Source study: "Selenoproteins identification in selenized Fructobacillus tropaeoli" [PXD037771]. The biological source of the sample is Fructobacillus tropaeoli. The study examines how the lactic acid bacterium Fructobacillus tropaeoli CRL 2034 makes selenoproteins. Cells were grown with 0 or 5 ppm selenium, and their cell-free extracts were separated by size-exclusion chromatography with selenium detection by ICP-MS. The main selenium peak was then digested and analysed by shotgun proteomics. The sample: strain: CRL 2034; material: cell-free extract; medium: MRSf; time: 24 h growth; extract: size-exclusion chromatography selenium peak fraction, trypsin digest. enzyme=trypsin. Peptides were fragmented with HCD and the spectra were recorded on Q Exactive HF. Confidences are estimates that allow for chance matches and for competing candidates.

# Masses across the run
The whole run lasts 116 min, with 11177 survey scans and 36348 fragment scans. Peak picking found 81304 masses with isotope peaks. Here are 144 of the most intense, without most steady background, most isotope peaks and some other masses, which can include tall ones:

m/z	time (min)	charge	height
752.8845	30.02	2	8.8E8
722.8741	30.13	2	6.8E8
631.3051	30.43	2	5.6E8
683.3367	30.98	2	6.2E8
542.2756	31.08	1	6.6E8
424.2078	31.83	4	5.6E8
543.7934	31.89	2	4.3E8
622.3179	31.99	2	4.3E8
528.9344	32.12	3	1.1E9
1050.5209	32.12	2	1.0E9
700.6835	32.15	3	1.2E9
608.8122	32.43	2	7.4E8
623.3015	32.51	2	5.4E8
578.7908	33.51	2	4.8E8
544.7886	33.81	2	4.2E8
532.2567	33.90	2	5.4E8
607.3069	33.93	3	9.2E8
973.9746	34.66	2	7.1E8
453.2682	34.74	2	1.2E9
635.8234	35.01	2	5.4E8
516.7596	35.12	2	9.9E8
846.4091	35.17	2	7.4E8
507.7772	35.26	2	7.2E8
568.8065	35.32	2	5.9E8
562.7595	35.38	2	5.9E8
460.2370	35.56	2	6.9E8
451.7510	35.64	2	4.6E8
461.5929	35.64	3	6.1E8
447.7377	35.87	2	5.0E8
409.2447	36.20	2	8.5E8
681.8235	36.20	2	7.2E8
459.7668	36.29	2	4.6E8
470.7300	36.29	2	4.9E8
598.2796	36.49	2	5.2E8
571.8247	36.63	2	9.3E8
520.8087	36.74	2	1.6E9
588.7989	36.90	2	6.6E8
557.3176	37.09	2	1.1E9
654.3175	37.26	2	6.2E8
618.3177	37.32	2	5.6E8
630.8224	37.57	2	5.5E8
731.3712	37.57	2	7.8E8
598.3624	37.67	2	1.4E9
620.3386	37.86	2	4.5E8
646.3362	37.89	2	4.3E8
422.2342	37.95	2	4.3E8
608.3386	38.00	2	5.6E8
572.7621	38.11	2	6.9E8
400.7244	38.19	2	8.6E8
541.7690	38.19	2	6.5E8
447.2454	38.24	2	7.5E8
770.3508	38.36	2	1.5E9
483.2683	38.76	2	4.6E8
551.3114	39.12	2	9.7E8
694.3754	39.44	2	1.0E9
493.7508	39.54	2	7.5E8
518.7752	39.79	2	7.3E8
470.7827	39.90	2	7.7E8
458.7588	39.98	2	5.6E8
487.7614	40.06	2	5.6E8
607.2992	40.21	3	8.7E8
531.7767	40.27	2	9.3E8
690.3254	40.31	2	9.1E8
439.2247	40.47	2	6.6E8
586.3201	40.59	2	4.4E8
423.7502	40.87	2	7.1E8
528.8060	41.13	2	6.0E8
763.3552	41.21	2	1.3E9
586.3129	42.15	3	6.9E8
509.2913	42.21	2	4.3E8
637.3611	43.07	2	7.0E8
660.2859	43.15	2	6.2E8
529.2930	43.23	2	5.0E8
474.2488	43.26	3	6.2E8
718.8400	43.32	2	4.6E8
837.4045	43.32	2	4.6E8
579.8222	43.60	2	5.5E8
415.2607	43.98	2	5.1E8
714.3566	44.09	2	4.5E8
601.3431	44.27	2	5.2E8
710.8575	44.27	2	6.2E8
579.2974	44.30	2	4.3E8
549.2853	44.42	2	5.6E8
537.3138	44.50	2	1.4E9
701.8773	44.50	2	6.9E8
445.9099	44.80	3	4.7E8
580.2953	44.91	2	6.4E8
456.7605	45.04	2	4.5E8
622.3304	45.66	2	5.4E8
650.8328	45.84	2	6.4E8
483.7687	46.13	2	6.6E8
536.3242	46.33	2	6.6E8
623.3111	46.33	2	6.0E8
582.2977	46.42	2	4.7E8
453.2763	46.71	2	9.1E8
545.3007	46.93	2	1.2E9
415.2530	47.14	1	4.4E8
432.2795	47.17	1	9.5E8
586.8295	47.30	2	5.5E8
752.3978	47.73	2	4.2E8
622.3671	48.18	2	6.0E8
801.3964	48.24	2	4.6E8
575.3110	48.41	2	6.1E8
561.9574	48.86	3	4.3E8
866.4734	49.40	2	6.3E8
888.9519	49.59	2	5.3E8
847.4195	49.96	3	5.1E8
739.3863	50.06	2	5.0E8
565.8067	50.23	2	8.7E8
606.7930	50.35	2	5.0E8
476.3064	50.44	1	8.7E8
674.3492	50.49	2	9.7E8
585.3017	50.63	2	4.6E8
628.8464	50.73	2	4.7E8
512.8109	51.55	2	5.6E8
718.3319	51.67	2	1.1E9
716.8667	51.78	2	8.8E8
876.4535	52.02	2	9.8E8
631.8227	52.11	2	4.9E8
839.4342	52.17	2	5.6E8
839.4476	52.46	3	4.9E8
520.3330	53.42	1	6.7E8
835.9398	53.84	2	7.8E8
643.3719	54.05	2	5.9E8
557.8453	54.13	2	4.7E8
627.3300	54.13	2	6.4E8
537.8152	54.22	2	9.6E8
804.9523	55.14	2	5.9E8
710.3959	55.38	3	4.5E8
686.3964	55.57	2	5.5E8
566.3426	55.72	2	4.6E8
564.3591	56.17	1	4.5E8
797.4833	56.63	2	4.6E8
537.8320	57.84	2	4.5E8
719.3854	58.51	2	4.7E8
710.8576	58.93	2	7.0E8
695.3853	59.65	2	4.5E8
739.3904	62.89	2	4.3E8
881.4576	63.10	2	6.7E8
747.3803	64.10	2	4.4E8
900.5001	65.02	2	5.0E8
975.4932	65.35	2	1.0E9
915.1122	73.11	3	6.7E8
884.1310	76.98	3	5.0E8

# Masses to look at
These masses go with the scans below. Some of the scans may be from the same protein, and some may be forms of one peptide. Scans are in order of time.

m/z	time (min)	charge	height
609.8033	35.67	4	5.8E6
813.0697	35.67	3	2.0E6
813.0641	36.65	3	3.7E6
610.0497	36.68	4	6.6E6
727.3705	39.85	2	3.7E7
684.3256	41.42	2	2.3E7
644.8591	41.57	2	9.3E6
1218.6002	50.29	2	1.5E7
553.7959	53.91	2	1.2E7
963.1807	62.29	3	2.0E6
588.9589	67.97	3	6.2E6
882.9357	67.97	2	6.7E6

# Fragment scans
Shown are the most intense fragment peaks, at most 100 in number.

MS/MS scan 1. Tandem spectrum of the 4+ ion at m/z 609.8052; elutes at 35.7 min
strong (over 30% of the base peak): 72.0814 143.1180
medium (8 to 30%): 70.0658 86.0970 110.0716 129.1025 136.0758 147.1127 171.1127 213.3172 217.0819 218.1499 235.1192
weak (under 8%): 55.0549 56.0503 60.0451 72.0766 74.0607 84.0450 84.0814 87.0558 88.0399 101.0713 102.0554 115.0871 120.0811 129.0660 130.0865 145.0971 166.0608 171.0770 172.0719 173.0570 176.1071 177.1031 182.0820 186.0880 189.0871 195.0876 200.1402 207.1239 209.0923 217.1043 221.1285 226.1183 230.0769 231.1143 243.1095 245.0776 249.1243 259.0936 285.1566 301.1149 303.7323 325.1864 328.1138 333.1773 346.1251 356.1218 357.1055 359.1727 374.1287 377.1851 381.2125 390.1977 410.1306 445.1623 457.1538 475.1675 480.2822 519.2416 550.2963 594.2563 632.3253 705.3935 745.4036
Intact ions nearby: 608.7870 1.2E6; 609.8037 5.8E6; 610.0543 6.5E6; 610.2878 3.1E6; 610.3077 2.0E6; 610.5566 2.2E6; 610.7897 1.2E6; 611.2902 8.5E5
Assigned peaks:
60.0451	immonium S
70.0658	immonium P
72.0814	immonium V
74.0607	y1²⁺
84.0450	immonium Q-NH3
84.0814	immonium K-NH3
86.0970	immonium L/I
87.0558	immonium N
88.0399	immonium D
101.0713	immonium Q
110.0716	immonium H
129.1025	y1-H2O
130.0865	y1-NH3
136.0758	immonium Y
143.1180	a2
147.1127	y1
171.1127	b2
172.0719	int. NG
186.0880	int. AN
195.0876	int. HG
200.1402	y2-H2O
207.1239	int. PH-CO
218.1499	y2
226.1183	int. PQ
235.1192	int. PH
243.1095	int. ANG
285.1566	b3
325.1864	int. PQV
374.1287	int. NGSD
381.2125	y3
480.2822	y4
550.2963	y10²⁺
705.3935	y6
Match: VANGSDPHNTGSSLHGLSPQVYAK (confidence 90%)
Source protein: Peptidoglycan transpeptidase (Penicillin-binding protein 2) (FtsI) (R53137_KAKDMLNK_01330, A0ABM9MZK7)
Likely co-fragmented peptide: TDEELLEGDAK/2 at m/z 610.29, with b2 217.0819, y3 333.1773, b3 346.1251, y4 390.1977, b4 475.1675, y5 519.2416, y6 632.3253

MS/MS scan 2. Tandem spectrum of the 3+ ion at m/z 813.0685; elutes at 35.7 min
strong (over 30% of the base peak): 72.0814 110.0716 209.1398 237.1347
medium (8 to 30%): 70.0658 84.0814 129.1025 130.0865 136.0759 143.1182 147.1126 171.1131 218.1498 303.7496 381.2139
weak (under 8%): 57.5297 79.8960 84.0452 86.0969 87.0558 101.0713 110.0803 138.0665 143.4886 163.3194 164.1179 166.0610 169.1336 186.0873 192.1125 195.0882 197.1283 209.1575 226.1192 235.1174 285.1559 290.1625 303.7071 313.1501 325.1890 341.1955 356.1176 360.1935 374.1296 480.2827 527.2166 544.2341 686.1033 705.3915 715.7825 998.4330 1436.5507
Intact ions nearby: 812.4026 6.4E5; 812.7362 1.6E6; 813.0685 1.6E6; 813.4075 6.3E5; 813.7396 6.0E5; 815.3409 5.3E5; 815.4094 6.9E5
Assigned peaks:
70.0658	immonium P
72.0814	immonium V
84.0452	immonium Q-NH3
84.0814	immonium K-NH3
86.0969	immonium L/I
87.0558	immonium N
101.0713	immonium Q
110.0716	immonium H
129.1025	y1-H2O
130.0865	y1-NH3
136.0759	immonium Y
143.1182	a2
147.1126	y1
171.1131	b2
186.0873	int. AN
195.0882	int. HG
218.1498	y2
226.1192	int. PQ
235.1174	int. PH
285.1559	b3
313.1501	int. SPQ
325.1890	int. PQV
374.1296	int. NGSD
381.2139	y3
480.2827	y4
544.2341	b6
705.3915	y6
Match: VANGSDPHNTGSSLHGLSPQVYAK via the M+1 peak (confidence 90%)
Source protein: Peptidoglycan transpeptidase (Penicillin-binding protein 2) (FtsI) (R53137_KAKDMLNK_01330, A0ABM9MZK7)

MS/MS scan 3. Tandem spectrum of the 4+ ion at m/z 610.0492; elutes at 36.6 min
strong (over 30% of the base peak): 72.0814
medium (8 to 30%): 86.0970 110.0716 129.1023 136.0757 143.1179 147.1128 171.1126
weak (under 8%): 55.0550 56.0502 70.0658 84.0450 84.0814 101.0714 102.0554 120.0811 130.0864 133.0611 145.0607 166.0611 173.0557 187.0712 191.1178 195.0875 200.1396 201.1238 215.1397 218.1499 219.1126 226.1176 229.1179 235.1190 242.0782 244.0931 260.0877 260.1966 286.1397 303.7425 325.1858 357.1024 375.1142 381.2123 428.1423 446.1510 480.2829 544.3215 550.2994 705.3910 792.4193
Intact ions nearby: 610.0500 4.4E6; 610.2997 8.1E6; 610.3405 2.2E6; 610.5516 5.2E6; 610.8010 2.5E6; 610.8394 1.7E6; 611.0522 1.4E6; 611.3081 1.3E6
Compared with scan 1, the neutral mass is about 0.98 Da heavier. Recurring here: scan 1's b2, y1, y2, y3, y4, y6 and y10²⁺. Shifted by that mass: that scan's b3 to 286.1397.
Assigned peaks:
70.0658	immonium P
72.0814	immonium V
84.0450	immonium Q-NH3
84.0814	immonium K-NH3
86.0970	immonium L/I
101.0714	immonium Q
110.0716	immonium H
129.1023	y1-H2O
130.0864	y1-NH3
136.0757	immonium Y
143.1179	a2
145.0607	int. GS
147.1128	y1
171.1126	b2
173.0557	int. N(deam)G
187.0712	int. AN(deam)
195.0875	int. HG
200.1396	y2-H2O
201.1238	y2-NH3
218.1499	y2
226.1176	int. PQ
235.1190	int. PH
242.0782	int. N(deam)GS-H2O
244.0931	int. AN(deam)G
260.0877	int. N(deam)GS
286.1397	b3
325.1858	int. PQV
375.1142	int. N(deam)GSD
381.2123	y3
480.2829	y4
550.2994	y10²⁺
705.3910	y6
792.4193	y7
Match: VAN(deam)GSDPHNTGSSLHGLSPQVYAK (confidence 85%)
Source protein: Peptidoglycan transpeptidase (Penicillin-binding protein 2) (FtsI) (R53137_KAKDMLNK_01330, A0ABM9MZK7)

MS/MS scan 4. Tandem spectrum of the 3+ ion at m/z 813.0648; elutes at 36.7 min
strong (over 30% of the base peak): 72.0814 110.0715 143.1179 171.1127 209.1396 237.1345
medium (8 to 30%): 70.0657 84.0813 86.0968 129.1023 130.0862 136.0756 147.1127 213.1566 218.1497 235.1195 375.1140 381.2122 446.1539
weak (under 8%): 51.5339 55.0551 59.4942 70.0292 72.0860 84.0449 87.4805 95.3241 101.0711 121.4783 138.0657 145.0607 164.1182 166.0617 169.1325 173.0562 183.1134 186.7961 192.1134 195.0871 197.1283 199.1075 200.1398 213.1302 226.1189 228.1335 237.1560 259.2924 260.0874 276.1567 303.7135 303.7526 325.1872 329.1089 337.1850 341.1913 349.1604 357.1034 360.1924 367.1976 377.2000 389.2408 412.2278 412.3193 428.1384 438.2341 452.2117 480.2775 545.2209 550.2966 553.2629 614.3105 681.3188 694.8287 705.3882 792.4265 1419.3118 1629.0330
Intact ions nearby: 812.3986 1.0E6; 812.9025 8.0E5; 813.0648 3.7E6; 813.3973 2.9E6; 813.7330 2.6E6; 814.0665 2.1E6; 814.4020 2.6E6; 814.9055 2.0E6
The same neutral mass as scan 3, at another charge and at about the same time. Recurring here: that scan's b2, y1, y2, y3, y4, y6, y7 and y10²⁺.
Assigned peaks:
70.0657	immonium P
72.0814	immonium V
84.0449	immonium Q-NH3
84.0813	immonium K-NH3
86.0968	immonium L/I
101.0711	immonium Q
110.0715	immonium H
129.1023	y1-H2O
130.0862	y1-NH3
136.0756	immonium Y
143.1179	a2
145.0607	int. GS
147.1127	y1
171.1127	b2
173.0562	int. N(deam)G
195.0871	int. HG
200.1398	y2-H2O
218.1497	y2
226.1189	int. PQ
228.1335	int. QV
235.1195	int. PH
260.0874	int. N(deam)GS
325.1872	int. PQV
349.1604	int. PHN
375.1140	int. N(deam)GSD
381.2122	y3
480.2775	y4
545.2209	b6
550.2966	y10²⁺
705.3882	y6
792.4265	y7
Match: VAN(deam)GSDPHNTGSSLHGLSPQVYAK (confidence 85%)
Source protein: Peptidoglycan transpeptidase (Penicillin-binding protein 2) (FtsI) (R53137_KAKDMLNK_01330, A0ABM9MZK7)

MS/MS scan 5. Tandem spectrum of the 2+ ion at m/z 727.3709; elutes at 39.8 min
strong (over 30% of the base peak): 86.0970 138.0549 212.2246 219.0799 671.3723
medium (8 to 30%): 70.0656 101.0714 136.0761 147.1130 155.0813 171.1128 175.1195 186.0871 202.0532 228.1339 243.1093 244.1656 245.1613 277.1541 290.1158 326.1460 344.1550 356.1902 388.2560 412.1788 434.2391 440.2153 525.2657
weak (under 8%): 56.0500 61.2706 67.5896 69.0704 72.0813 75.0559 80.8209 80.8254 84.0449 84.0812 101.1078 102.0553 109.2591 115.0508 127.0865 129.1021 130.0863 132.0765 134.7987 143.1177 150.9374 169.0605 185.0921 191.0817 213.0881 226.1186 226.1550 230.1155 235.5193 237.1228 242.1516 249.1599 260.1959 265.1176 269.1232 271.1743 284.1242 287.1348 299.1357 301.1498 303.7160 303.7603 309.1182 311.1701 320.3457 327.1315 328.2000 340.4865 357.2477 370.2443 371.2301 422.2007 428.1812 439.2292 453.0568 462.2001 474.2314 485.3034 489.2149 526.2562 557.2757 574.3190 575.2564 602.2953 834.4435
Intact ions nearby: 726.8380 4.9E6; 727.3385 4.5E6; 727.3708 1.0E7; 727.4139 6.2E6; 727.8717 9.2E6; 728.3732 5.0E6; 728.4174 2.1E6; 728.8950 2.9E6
Assigned peaks:
70.0656	immonium P
84.0449	immonium E-H2O
84.0812	immonium K-NH3
86.0970	immonium L/I
101.0714	immonium Q
101.1078	immonium K
102.0553	immonium E
129.1021	y1-H2O
130.0863	y1-NH3
136.0761	immonium Y
143.1177	a2
147.1130	y1
171.1128	b2
228.1339	b3
243.1093	int. GGQ
260.1959	y2
269.1232	int. GQT-H2O
284.1242	int. PGE
287.1348	int. GQT
328.2000	a4
344.1550	int. GGQT
356.1902	b4
370.2443	y3-H2O
371.2301	y3-NH3
388.2560	y3
428.1812	int. TYY
439.2292	b5-H2O
440.2153	b5-NH3
525.2657	int. PGEQL
574.3190	y5
602.2953	b6-H2O
671.3723	y6
834.4435	y7
Match: IGGQTYYPGEQLK (confidence 99%)
Source protein: Peptidoglycan transpeptidase (Penicillin-binding protein 2) (FtsI) (R53137_KAKDMLNK_01330, A0ABM9MZK7)

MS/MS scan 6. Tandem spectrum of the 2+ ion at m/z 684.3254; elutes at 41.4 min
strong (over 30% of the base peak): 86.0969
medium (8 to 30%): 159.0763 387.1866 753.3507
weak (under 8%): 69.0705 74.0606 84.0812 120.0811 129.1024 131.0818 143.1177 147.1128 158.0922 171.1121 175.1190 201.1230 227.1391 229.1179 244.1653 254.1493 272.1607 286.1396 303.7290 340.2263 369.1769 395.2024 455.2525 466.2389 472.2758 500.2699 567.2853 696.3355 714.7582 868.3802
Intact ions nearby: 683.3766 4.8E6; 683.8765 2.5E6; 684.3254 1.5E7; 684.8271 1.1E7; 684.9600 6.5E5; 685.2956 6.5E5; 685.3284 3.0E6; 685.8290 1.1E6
Assigned peaks:
74.0606	a1
86.0969	immonium L/I
131.0818	a2
143.1177	int. GI-CO
158.0922	y1-NH3
159.0763	b2
171.1121	int. GI
175.1190	y1
201.1230	int. ID-CO
229.1179	int. ID
244.1653	a3
254.1493	b3-H2O
272.1607	b3
286.1396	int. GID
369.1769	b4-H2O
387.1866	b4
395.2024	y3
466.2389	y4
472.2758	a5
500.2699	b5
567.2853	y5
696.3355	y6
753.3507	y7
868.3802	y8
Match: TGIDIDGETAGYR (confidence 99%)
Source protein: Peptidoglycan transpeptidase (Penicillin-binding protein 2) (FtsI) (R53137_KAKDMLNK_01330, A0ABM9MZK7)

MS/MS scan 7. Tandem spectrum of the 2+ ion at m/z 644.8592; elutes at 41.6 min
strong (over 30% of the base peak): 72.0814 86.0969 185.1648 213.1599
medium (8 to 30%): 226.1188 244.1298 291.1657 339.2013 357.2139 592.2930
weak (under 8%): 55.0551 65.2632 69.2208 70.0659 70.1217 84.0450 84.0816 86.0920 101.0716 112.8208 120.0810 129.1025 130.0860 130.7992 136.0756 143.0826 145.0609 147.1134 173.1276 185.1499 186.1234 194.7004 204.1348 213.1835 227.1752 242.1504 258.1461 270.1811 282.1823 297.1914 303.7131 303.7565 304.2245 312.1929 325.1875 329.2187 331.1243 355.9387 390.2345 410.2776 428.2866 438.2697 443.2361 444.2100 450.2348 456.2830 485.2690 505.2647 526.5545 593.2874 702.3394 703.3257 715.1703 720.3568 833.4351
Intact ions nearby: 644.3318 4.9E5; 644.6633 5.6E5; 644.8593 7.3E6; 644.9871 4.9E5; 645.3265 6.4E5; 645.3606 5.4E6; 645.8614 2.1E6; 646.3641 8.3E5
Assigned peaks:
72.0814	immonium V
84.0450	immonium Q-NH3
84.0816	immonium K-NH3
86.0969	immonium L/I
101.0716	immonium Q
129.1025	y1-H2O
130.0860	y1-NH3
145.0609	int. GS
147.1134	y1
185.1648	a2
186.1234	y2-H2O
204.1348	y2
213.1599	b2
226.1188	int. VGS-H2O
242.1504	int. LQ
244.1298	int. VGS
270.1811	b3
291.1657	y3
329.2187	a4
331.1243	int. QSD
339.2013	b4-H2O
357.2139	b4
390.2345	y4
428.2866	a5
438.2697	b5-H2O
444.2100	int. LQSD
456.2830	b5
505.2647	y5
592.2930	y6
702.3394	y7-H2O
703.3257	y7-NH3
720.3568	y7
833.4351	y8
Match: LVGSVLQSDVSGK (confidence 99%)
Source protein: Peptidoglycan transpeptidase (Penicillin-binding protein 2) (FtsI) (R53137_KAKDMLNK_01330, A0ABM9MZK7)

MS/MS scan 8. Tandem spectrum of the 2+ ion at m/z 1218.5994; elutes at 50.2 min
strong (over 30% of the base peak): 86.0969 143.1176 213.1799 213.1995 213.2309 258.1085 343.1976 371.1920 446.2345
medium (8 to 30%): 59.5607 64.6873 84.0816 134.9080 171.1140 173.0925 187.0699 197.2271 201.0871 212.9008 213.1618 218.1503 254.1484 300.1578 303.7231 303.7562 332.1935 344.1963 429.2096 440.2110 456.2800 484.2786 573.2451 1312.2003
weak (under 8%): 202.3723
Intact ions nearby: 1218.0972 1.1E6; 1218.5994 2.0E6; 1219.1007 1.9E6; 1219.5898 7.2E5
Assigned peaks:
84.0816	immonium K-NH3
86.0969	immonium L/I
143.1176	int. GI-CO
171.1140	int. GI
173.0925	a2
187.0699	int. EG
201.0871	b2
218.1503	y2
258.1085	b3
300.1578	int. EGI
332.1935	y3
343.1976	a4
371.1920	b4
429.2096	y4-NH3
446.2345	y4
456.2800	a5
484.2786	b5
Match: AEGIIDSITATAQTNSDTTVNNAK via the M+1 peak (confidence 90%)
Source protein: Exopolysaccharide export protein/domain GumC/Wzc1 (GumC) (R53137_KAKDMLNK_00104, A0ABN9YNG7)

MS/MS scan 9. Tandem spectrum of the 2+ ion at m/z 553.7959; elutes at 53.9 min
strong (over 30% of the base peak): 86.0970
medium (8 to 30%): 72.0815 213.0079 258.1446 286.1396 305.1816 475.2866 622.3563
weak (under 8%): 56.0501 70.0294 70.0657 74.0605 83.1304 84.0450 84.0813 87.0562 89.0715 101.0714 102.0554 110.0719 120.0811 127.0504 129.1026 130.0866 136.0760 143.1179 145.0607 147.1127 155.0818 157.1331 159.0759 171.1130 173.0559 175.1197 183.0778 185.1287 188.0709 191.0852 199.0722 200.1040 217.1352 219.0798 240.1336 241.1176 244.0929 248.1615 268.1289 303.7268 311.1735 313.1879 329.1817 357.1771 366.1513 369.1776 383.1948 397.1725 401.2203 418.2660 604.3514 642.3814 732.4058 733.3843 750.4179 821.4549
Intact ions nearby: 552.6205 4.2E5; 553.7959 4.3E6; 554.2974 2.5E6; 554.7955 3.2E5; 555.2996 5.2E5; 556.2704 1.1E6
Assigned peaks:
74.0605	immonium T
84.0450	immonium Q-NH3
84.0813	immonium K-NH3
86.0970	immonium L/I
101.0714	immonium Q
120.0811	immonium F
129.1026	y1-H2O
130.0866	y1-NH3
143.1179	int. GL-CO
145.0607	a2
147.1127	y1
157.1331	int. LA-CO
159.0759	int. GT
171.1130	int. GL
173.0559	b2
185.1287	int. LA
200.1040	int. AQ
248.1615	y2
258.1446	a3
268.1289	b3-H2O
286.1396	b3
305.1816	y3
313.1879	int. LAQ
329.1817	a4
357.1771	b4
418.2660	y4
475.2866	y5
604.3514	y6-H2O
622.3563	y6
732.4058	y7-H2O
733.3843	y7-NH3
750.4179	y7
821.4549	y8
Match: N(deam)GLAQFGLGTK (confidence 98%)
Source protein: Peptidoglycan transpeptidase (Penicillin-binding protein 2) (FtsI) (R53137_KAKDMLNK_01330, A0ABM9MZK7)

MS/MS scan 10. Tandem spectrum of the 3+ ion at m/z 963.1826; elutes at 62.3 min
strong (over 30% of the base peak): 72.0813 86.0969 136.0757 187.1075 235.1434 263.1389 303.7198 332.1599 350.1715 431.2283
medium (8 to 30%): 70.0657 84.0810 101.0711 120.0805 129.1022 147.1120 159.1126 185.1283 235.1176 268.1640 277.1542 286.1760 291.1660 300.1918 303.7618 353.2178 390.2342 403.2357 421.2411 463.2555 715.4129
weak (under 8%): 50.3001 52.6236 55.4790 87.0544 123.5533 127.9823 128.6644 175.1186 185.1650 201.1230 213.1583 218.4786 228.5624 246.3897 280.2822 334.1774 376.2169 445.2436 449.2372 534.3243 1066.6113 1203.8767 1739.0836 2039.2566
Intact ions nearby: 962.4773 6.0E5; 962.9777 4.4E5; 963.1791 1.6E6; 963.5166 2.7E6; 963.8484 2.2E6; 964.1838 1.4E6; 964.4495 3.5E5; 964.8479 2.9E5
Compared with scan 7, this peptide measures about 1598.82 Da heavier. Shared peaks include that scan's y1, y3 and y4.
Assigned peaks:
70.0657	immonium P
72.0813	immonium V
84.0810	immonium K-NH3
86.0969	immonium L/I
101.0711	immonium Q
129.1022	y1-H2O
136.0757	immonium Y
147.1120	y1
185.1283	int. IA
185.1650	int. VI-CO
187.1075	y2-NH3
213.1583	int. VI
235.1176	int. PH
235.1434	a2
263.1389	b2
268.1640	int. VSV-H2O
277.1542	int. YL
286.1760	int. VSV
291.1660	y3
300.1918	int. SVI
332.1599	b3-H2O
334.1774	int. GYL
350.1715	b3
390.2342	y4
421.2411	a4
431.2283	b4-H2O
449.2372	b4
Match: YVSVIAN(deam)GGYLVQPHLVGSVLQSDVSGK (confidence 55%)
Source protein: Peptidoglycan transpeptidase (Penicillin-binding protein 2) (FtsI) (R53137_KAKDMLNK_01330, A0ABM9MZK7), if the peptide is right

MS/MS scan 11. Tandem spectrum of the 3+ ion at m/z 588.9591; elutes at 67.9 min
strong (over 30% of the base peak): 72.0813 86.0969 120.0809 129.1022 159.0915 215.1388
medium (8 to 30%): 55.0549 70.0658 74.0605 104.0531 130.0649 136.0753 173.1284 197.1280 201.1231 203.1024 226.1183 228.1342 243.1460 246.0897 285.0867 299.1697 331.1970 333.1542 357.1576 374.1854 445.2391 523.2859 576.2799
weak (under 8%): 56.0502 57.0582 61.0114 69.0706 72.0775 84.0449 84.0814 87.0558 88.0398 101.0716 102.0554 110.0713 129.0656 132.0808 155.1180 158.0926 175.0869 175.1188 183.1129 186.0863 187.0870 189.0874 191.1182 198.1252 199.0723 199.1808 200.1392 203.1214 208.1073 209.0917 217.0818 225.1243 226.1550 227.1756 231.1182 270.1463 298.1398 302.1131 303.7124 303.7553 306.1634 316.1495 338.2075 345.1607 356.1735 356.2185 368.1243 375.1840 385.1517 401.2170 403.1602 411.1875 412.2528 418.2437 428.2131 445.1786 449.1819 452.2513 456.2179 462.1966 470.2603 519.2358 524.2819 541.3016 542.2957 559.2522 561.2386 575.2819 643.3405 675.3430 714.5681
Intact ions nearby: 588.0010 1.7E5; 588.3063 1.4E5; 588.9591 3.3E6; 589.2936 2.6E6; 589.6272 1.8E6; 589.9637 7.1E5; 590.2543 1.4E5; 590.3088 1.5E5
Assigned peaks:
70.0658	immonium P
72.0813	immonium V
74.0605	immonium T
84.0449	immonium E-H2O
84.0814	immonium K-NH3
86.0969	immonium L/I
87.0558	immonium N
88.0398	y1-H2O
102.0554	a1
104.0531	immonium M
120.0809	immonium F
158.0926	int. NA-CO
159.0915	immonium W
173.1284	int. TV-CO
183.1129	int. TV-H2O
186.0863	int. NA
189.0874	int. DT-CO
199.0723	int. DT-H2O
199.1808	int. II-CO
200.1392	int. IN-CO
201.1231	int. TV
203.1024	y2
203.1214	int. VM-CO
215.1388	a2
217.0818	int. DT
225.1243	b2-H2O
226.1550	int. KP
227.1756	int. II
228.1342	int. IN
231.1182	int. VM
243.1460	int. NK
246.0897	int. MN
298.1398	int. DTV-H2O
299.1697	int. INA
302.1131	int. WD
316.1495	int. DTV
331.1970	y3
333.1542	int. NAF
338.2075	b3-H2O
345.1607	int. VMN
356.2185	b3
374.1854	int. MNK
385.1517	int. WDT-H2O
403.1602	int. WDT
412.2528	int. IINA
428.2131	y4-NH3
445.2391	y4
449.1819	int. FWD
452.2513	b4-H2O
470.2603	b4
519.2358	int. NAFW
523.2859	b5-H2O
541.3016	b5
559.2522	y5-NH3
576.2799	y5
675.3430	y6
Match: EIINAFWDTVMNKPS (confidence 99%)
Source protein: Peptidoglycan transpeptidase (Penicillin-binding protein 2) (FtsI) (R53137_KAKDMLNK_01330, A0ABM9MZK7)

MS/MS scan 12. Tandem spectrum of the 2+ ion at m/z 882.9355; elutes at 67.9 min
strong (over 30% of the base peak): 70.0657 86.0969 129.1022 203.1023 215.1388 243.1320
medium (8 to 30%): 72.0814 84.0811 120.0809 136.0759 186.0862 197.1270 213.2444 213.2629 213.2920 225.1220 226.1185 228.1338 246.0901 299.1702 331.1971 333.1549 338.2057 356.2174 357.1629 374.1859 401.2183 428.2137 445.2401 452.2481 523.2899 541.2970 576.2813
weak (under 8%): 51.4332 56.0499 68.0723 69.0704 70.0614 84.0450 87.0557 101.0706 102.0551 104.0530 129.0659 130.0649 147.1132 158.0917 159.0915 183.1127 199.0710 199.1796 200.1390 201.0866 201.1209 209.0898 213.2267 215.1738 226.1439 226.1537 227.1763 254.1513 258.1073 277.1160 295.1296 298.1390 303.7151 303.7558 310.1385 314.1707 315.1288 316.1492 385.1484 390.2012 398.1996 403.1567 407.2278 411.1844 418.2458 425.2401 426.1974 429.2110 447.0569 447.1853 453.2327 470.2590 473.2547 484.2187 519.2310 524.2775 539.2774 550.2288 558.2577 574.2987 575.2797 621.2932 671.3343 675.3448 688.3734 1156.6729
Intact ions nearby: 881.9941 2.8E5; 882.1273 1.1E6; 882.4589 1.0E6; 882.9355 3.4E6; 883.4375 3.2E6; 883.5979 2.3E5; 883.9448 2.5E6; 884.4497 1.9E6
Same neutral mass as scan 11, at another charge and at about the same time. Recurring here: that scan's b3, b4, b5, y2, y3, y4, y5 and y6.
Assigned peaks:
70.0657	immonium P
72.0814	immonium V
84.0450	immonium E-H2O
84.0811	immonium K-NH3
86.0969	immonium L/I
87.0557	immonium N
102.0551	a1
104.0530	immonium M
120.0809	immonium F
158.0917	int. NA-CO
159.0915	immonium W
183.1127	int. TV-H2O
186.0862	int. NA
199.1796	int. II-CO
200.1390	int. IN-CO
201.1209	int. TV
203.1023	y2
215.1388	a2
225.1220	b2-H2O
226.1537	int. KP
227.1763	int. II
228.1338	int. IN
243.1320	b2
246.0901	int. MN
298.1390	int. DTV-H2O
299.1702	int. INA
314.1707	y3-NH3
316.1492	int. DTV
331.1971	y3
333.1549	int. NAF
338.2057	b3-H2O
356.2174	b3
374.1859	int. MNK
428.2137	y4-NH3
445.2401	y4
452.2481	b4-H2O
453.2327	b4-NH3
470.2590	b4
473.2547	int. VMNK
519.2310	int. NAFW
523.2899	b5-H2O
541.2970	b5
550.2288	int. FWDT
576.2813	y5
671.3343	b6-NH3
675.3448	y6
Match: EIINAFWDTVMNKPS (confidence 99%)
Source protein: Peptidoglycan transpeptidase (Penicillin-binding protein 2) (FtsI) (R53137_KAKDMLNK_01330, A0ABM9MZK7)

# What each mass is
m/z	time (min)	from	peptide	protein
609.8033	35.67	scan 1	VANGSDPHNTGSSLHGLSPQVYAK	Peptidoglycan transpeptidase (Penicillin-binding protein 2) (FtsI) (A0ABM9MZK7)
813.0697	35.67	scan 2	VANGSDPHNTGSSLHGLSPQVYAK via the M+1 peak	Peptidoglycan transpeptidase (Penicillin-binding protein 2) (FtsI) (A0ABM9MZK7)
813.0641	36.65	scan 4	VAN(deam)GSDPHNTGSSLHGLSPQVYAK	Peptidoglycan transpeptidase (Penicillin-binding protein 2) (FtsI) (A0ABM9MZK7)
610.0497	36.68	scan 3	VAN(deam)GSDPHNTGSSLHGLSPQVYAK	Peptidoglycan transpeptidase (Penicillin-binding protein 2) (FtsI) (A0ABM9MZK7)
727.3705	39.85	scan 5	IGGQTYYPGEQLK	Peptidoglycan transpeptidase (Penicillin-binding protein 2) (FtsI) (A0ABM9MZK7)
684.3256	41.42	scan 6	TGIDIDGETAGYR	Peptidoglycan transpeptidase (Penicillin-binding protein 2) (FtsI) (A0ABM9MZK7)
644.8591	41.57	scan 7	LVGSVLQSDVSGK	Peptidoglycan transpeptidase (Penicillin-binding protein 2) (FtsI) (A0ABM9MZK7)
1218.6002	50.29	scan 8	AEGIIDSITATAQTNSDTTVNNAK via the M+1 peak	Exopolysaccharide export protein/domain GumC/Wzc1 (GumC) (A0ABN9YNG7)
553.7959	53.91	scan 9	N(deam)GLAQFGLGTK	Peptidoglycan transpeptidase (Penicillin-binding protein 2) (FtsI) (A0ABM9MZK7)
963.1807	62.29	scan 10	YVSVIAN(deam)GGYLVQPHLVGSVLQSDVSGK (uncertain)	Peptidoglycan transpeptidase (Penicillin-binding protein 2) (FtsI) (A0ABM9MZK7), if the peptide is right
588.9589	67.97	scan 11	EIINAFWDTVMNKPS	Peptidoglycan transpeptidase (Penicillin-binding protein 2) (FtsI) (A0ABM9MZK7)
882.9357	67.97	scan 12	EIINAFWDTVMNKPS	Peptidoglycan transpeptidase (Penicillin-binding protein 2) (FtsI) (A0ABM9MZK7)

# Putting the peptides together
- Scans 1, 2, 3, 4, 5, 6, 7, 9, 11 and 12: 6 peptides of Peptidoglycan transpeptidase (Penicillin-binding protein 2) (FtsI) (R53137_KAKDMLNK_01330, A0ABM9MZK7). These scans cover residues 456-468, 479-502, 547-559, 592-615 and 665-679 of its 679 residues. Scan 10 may belong here too.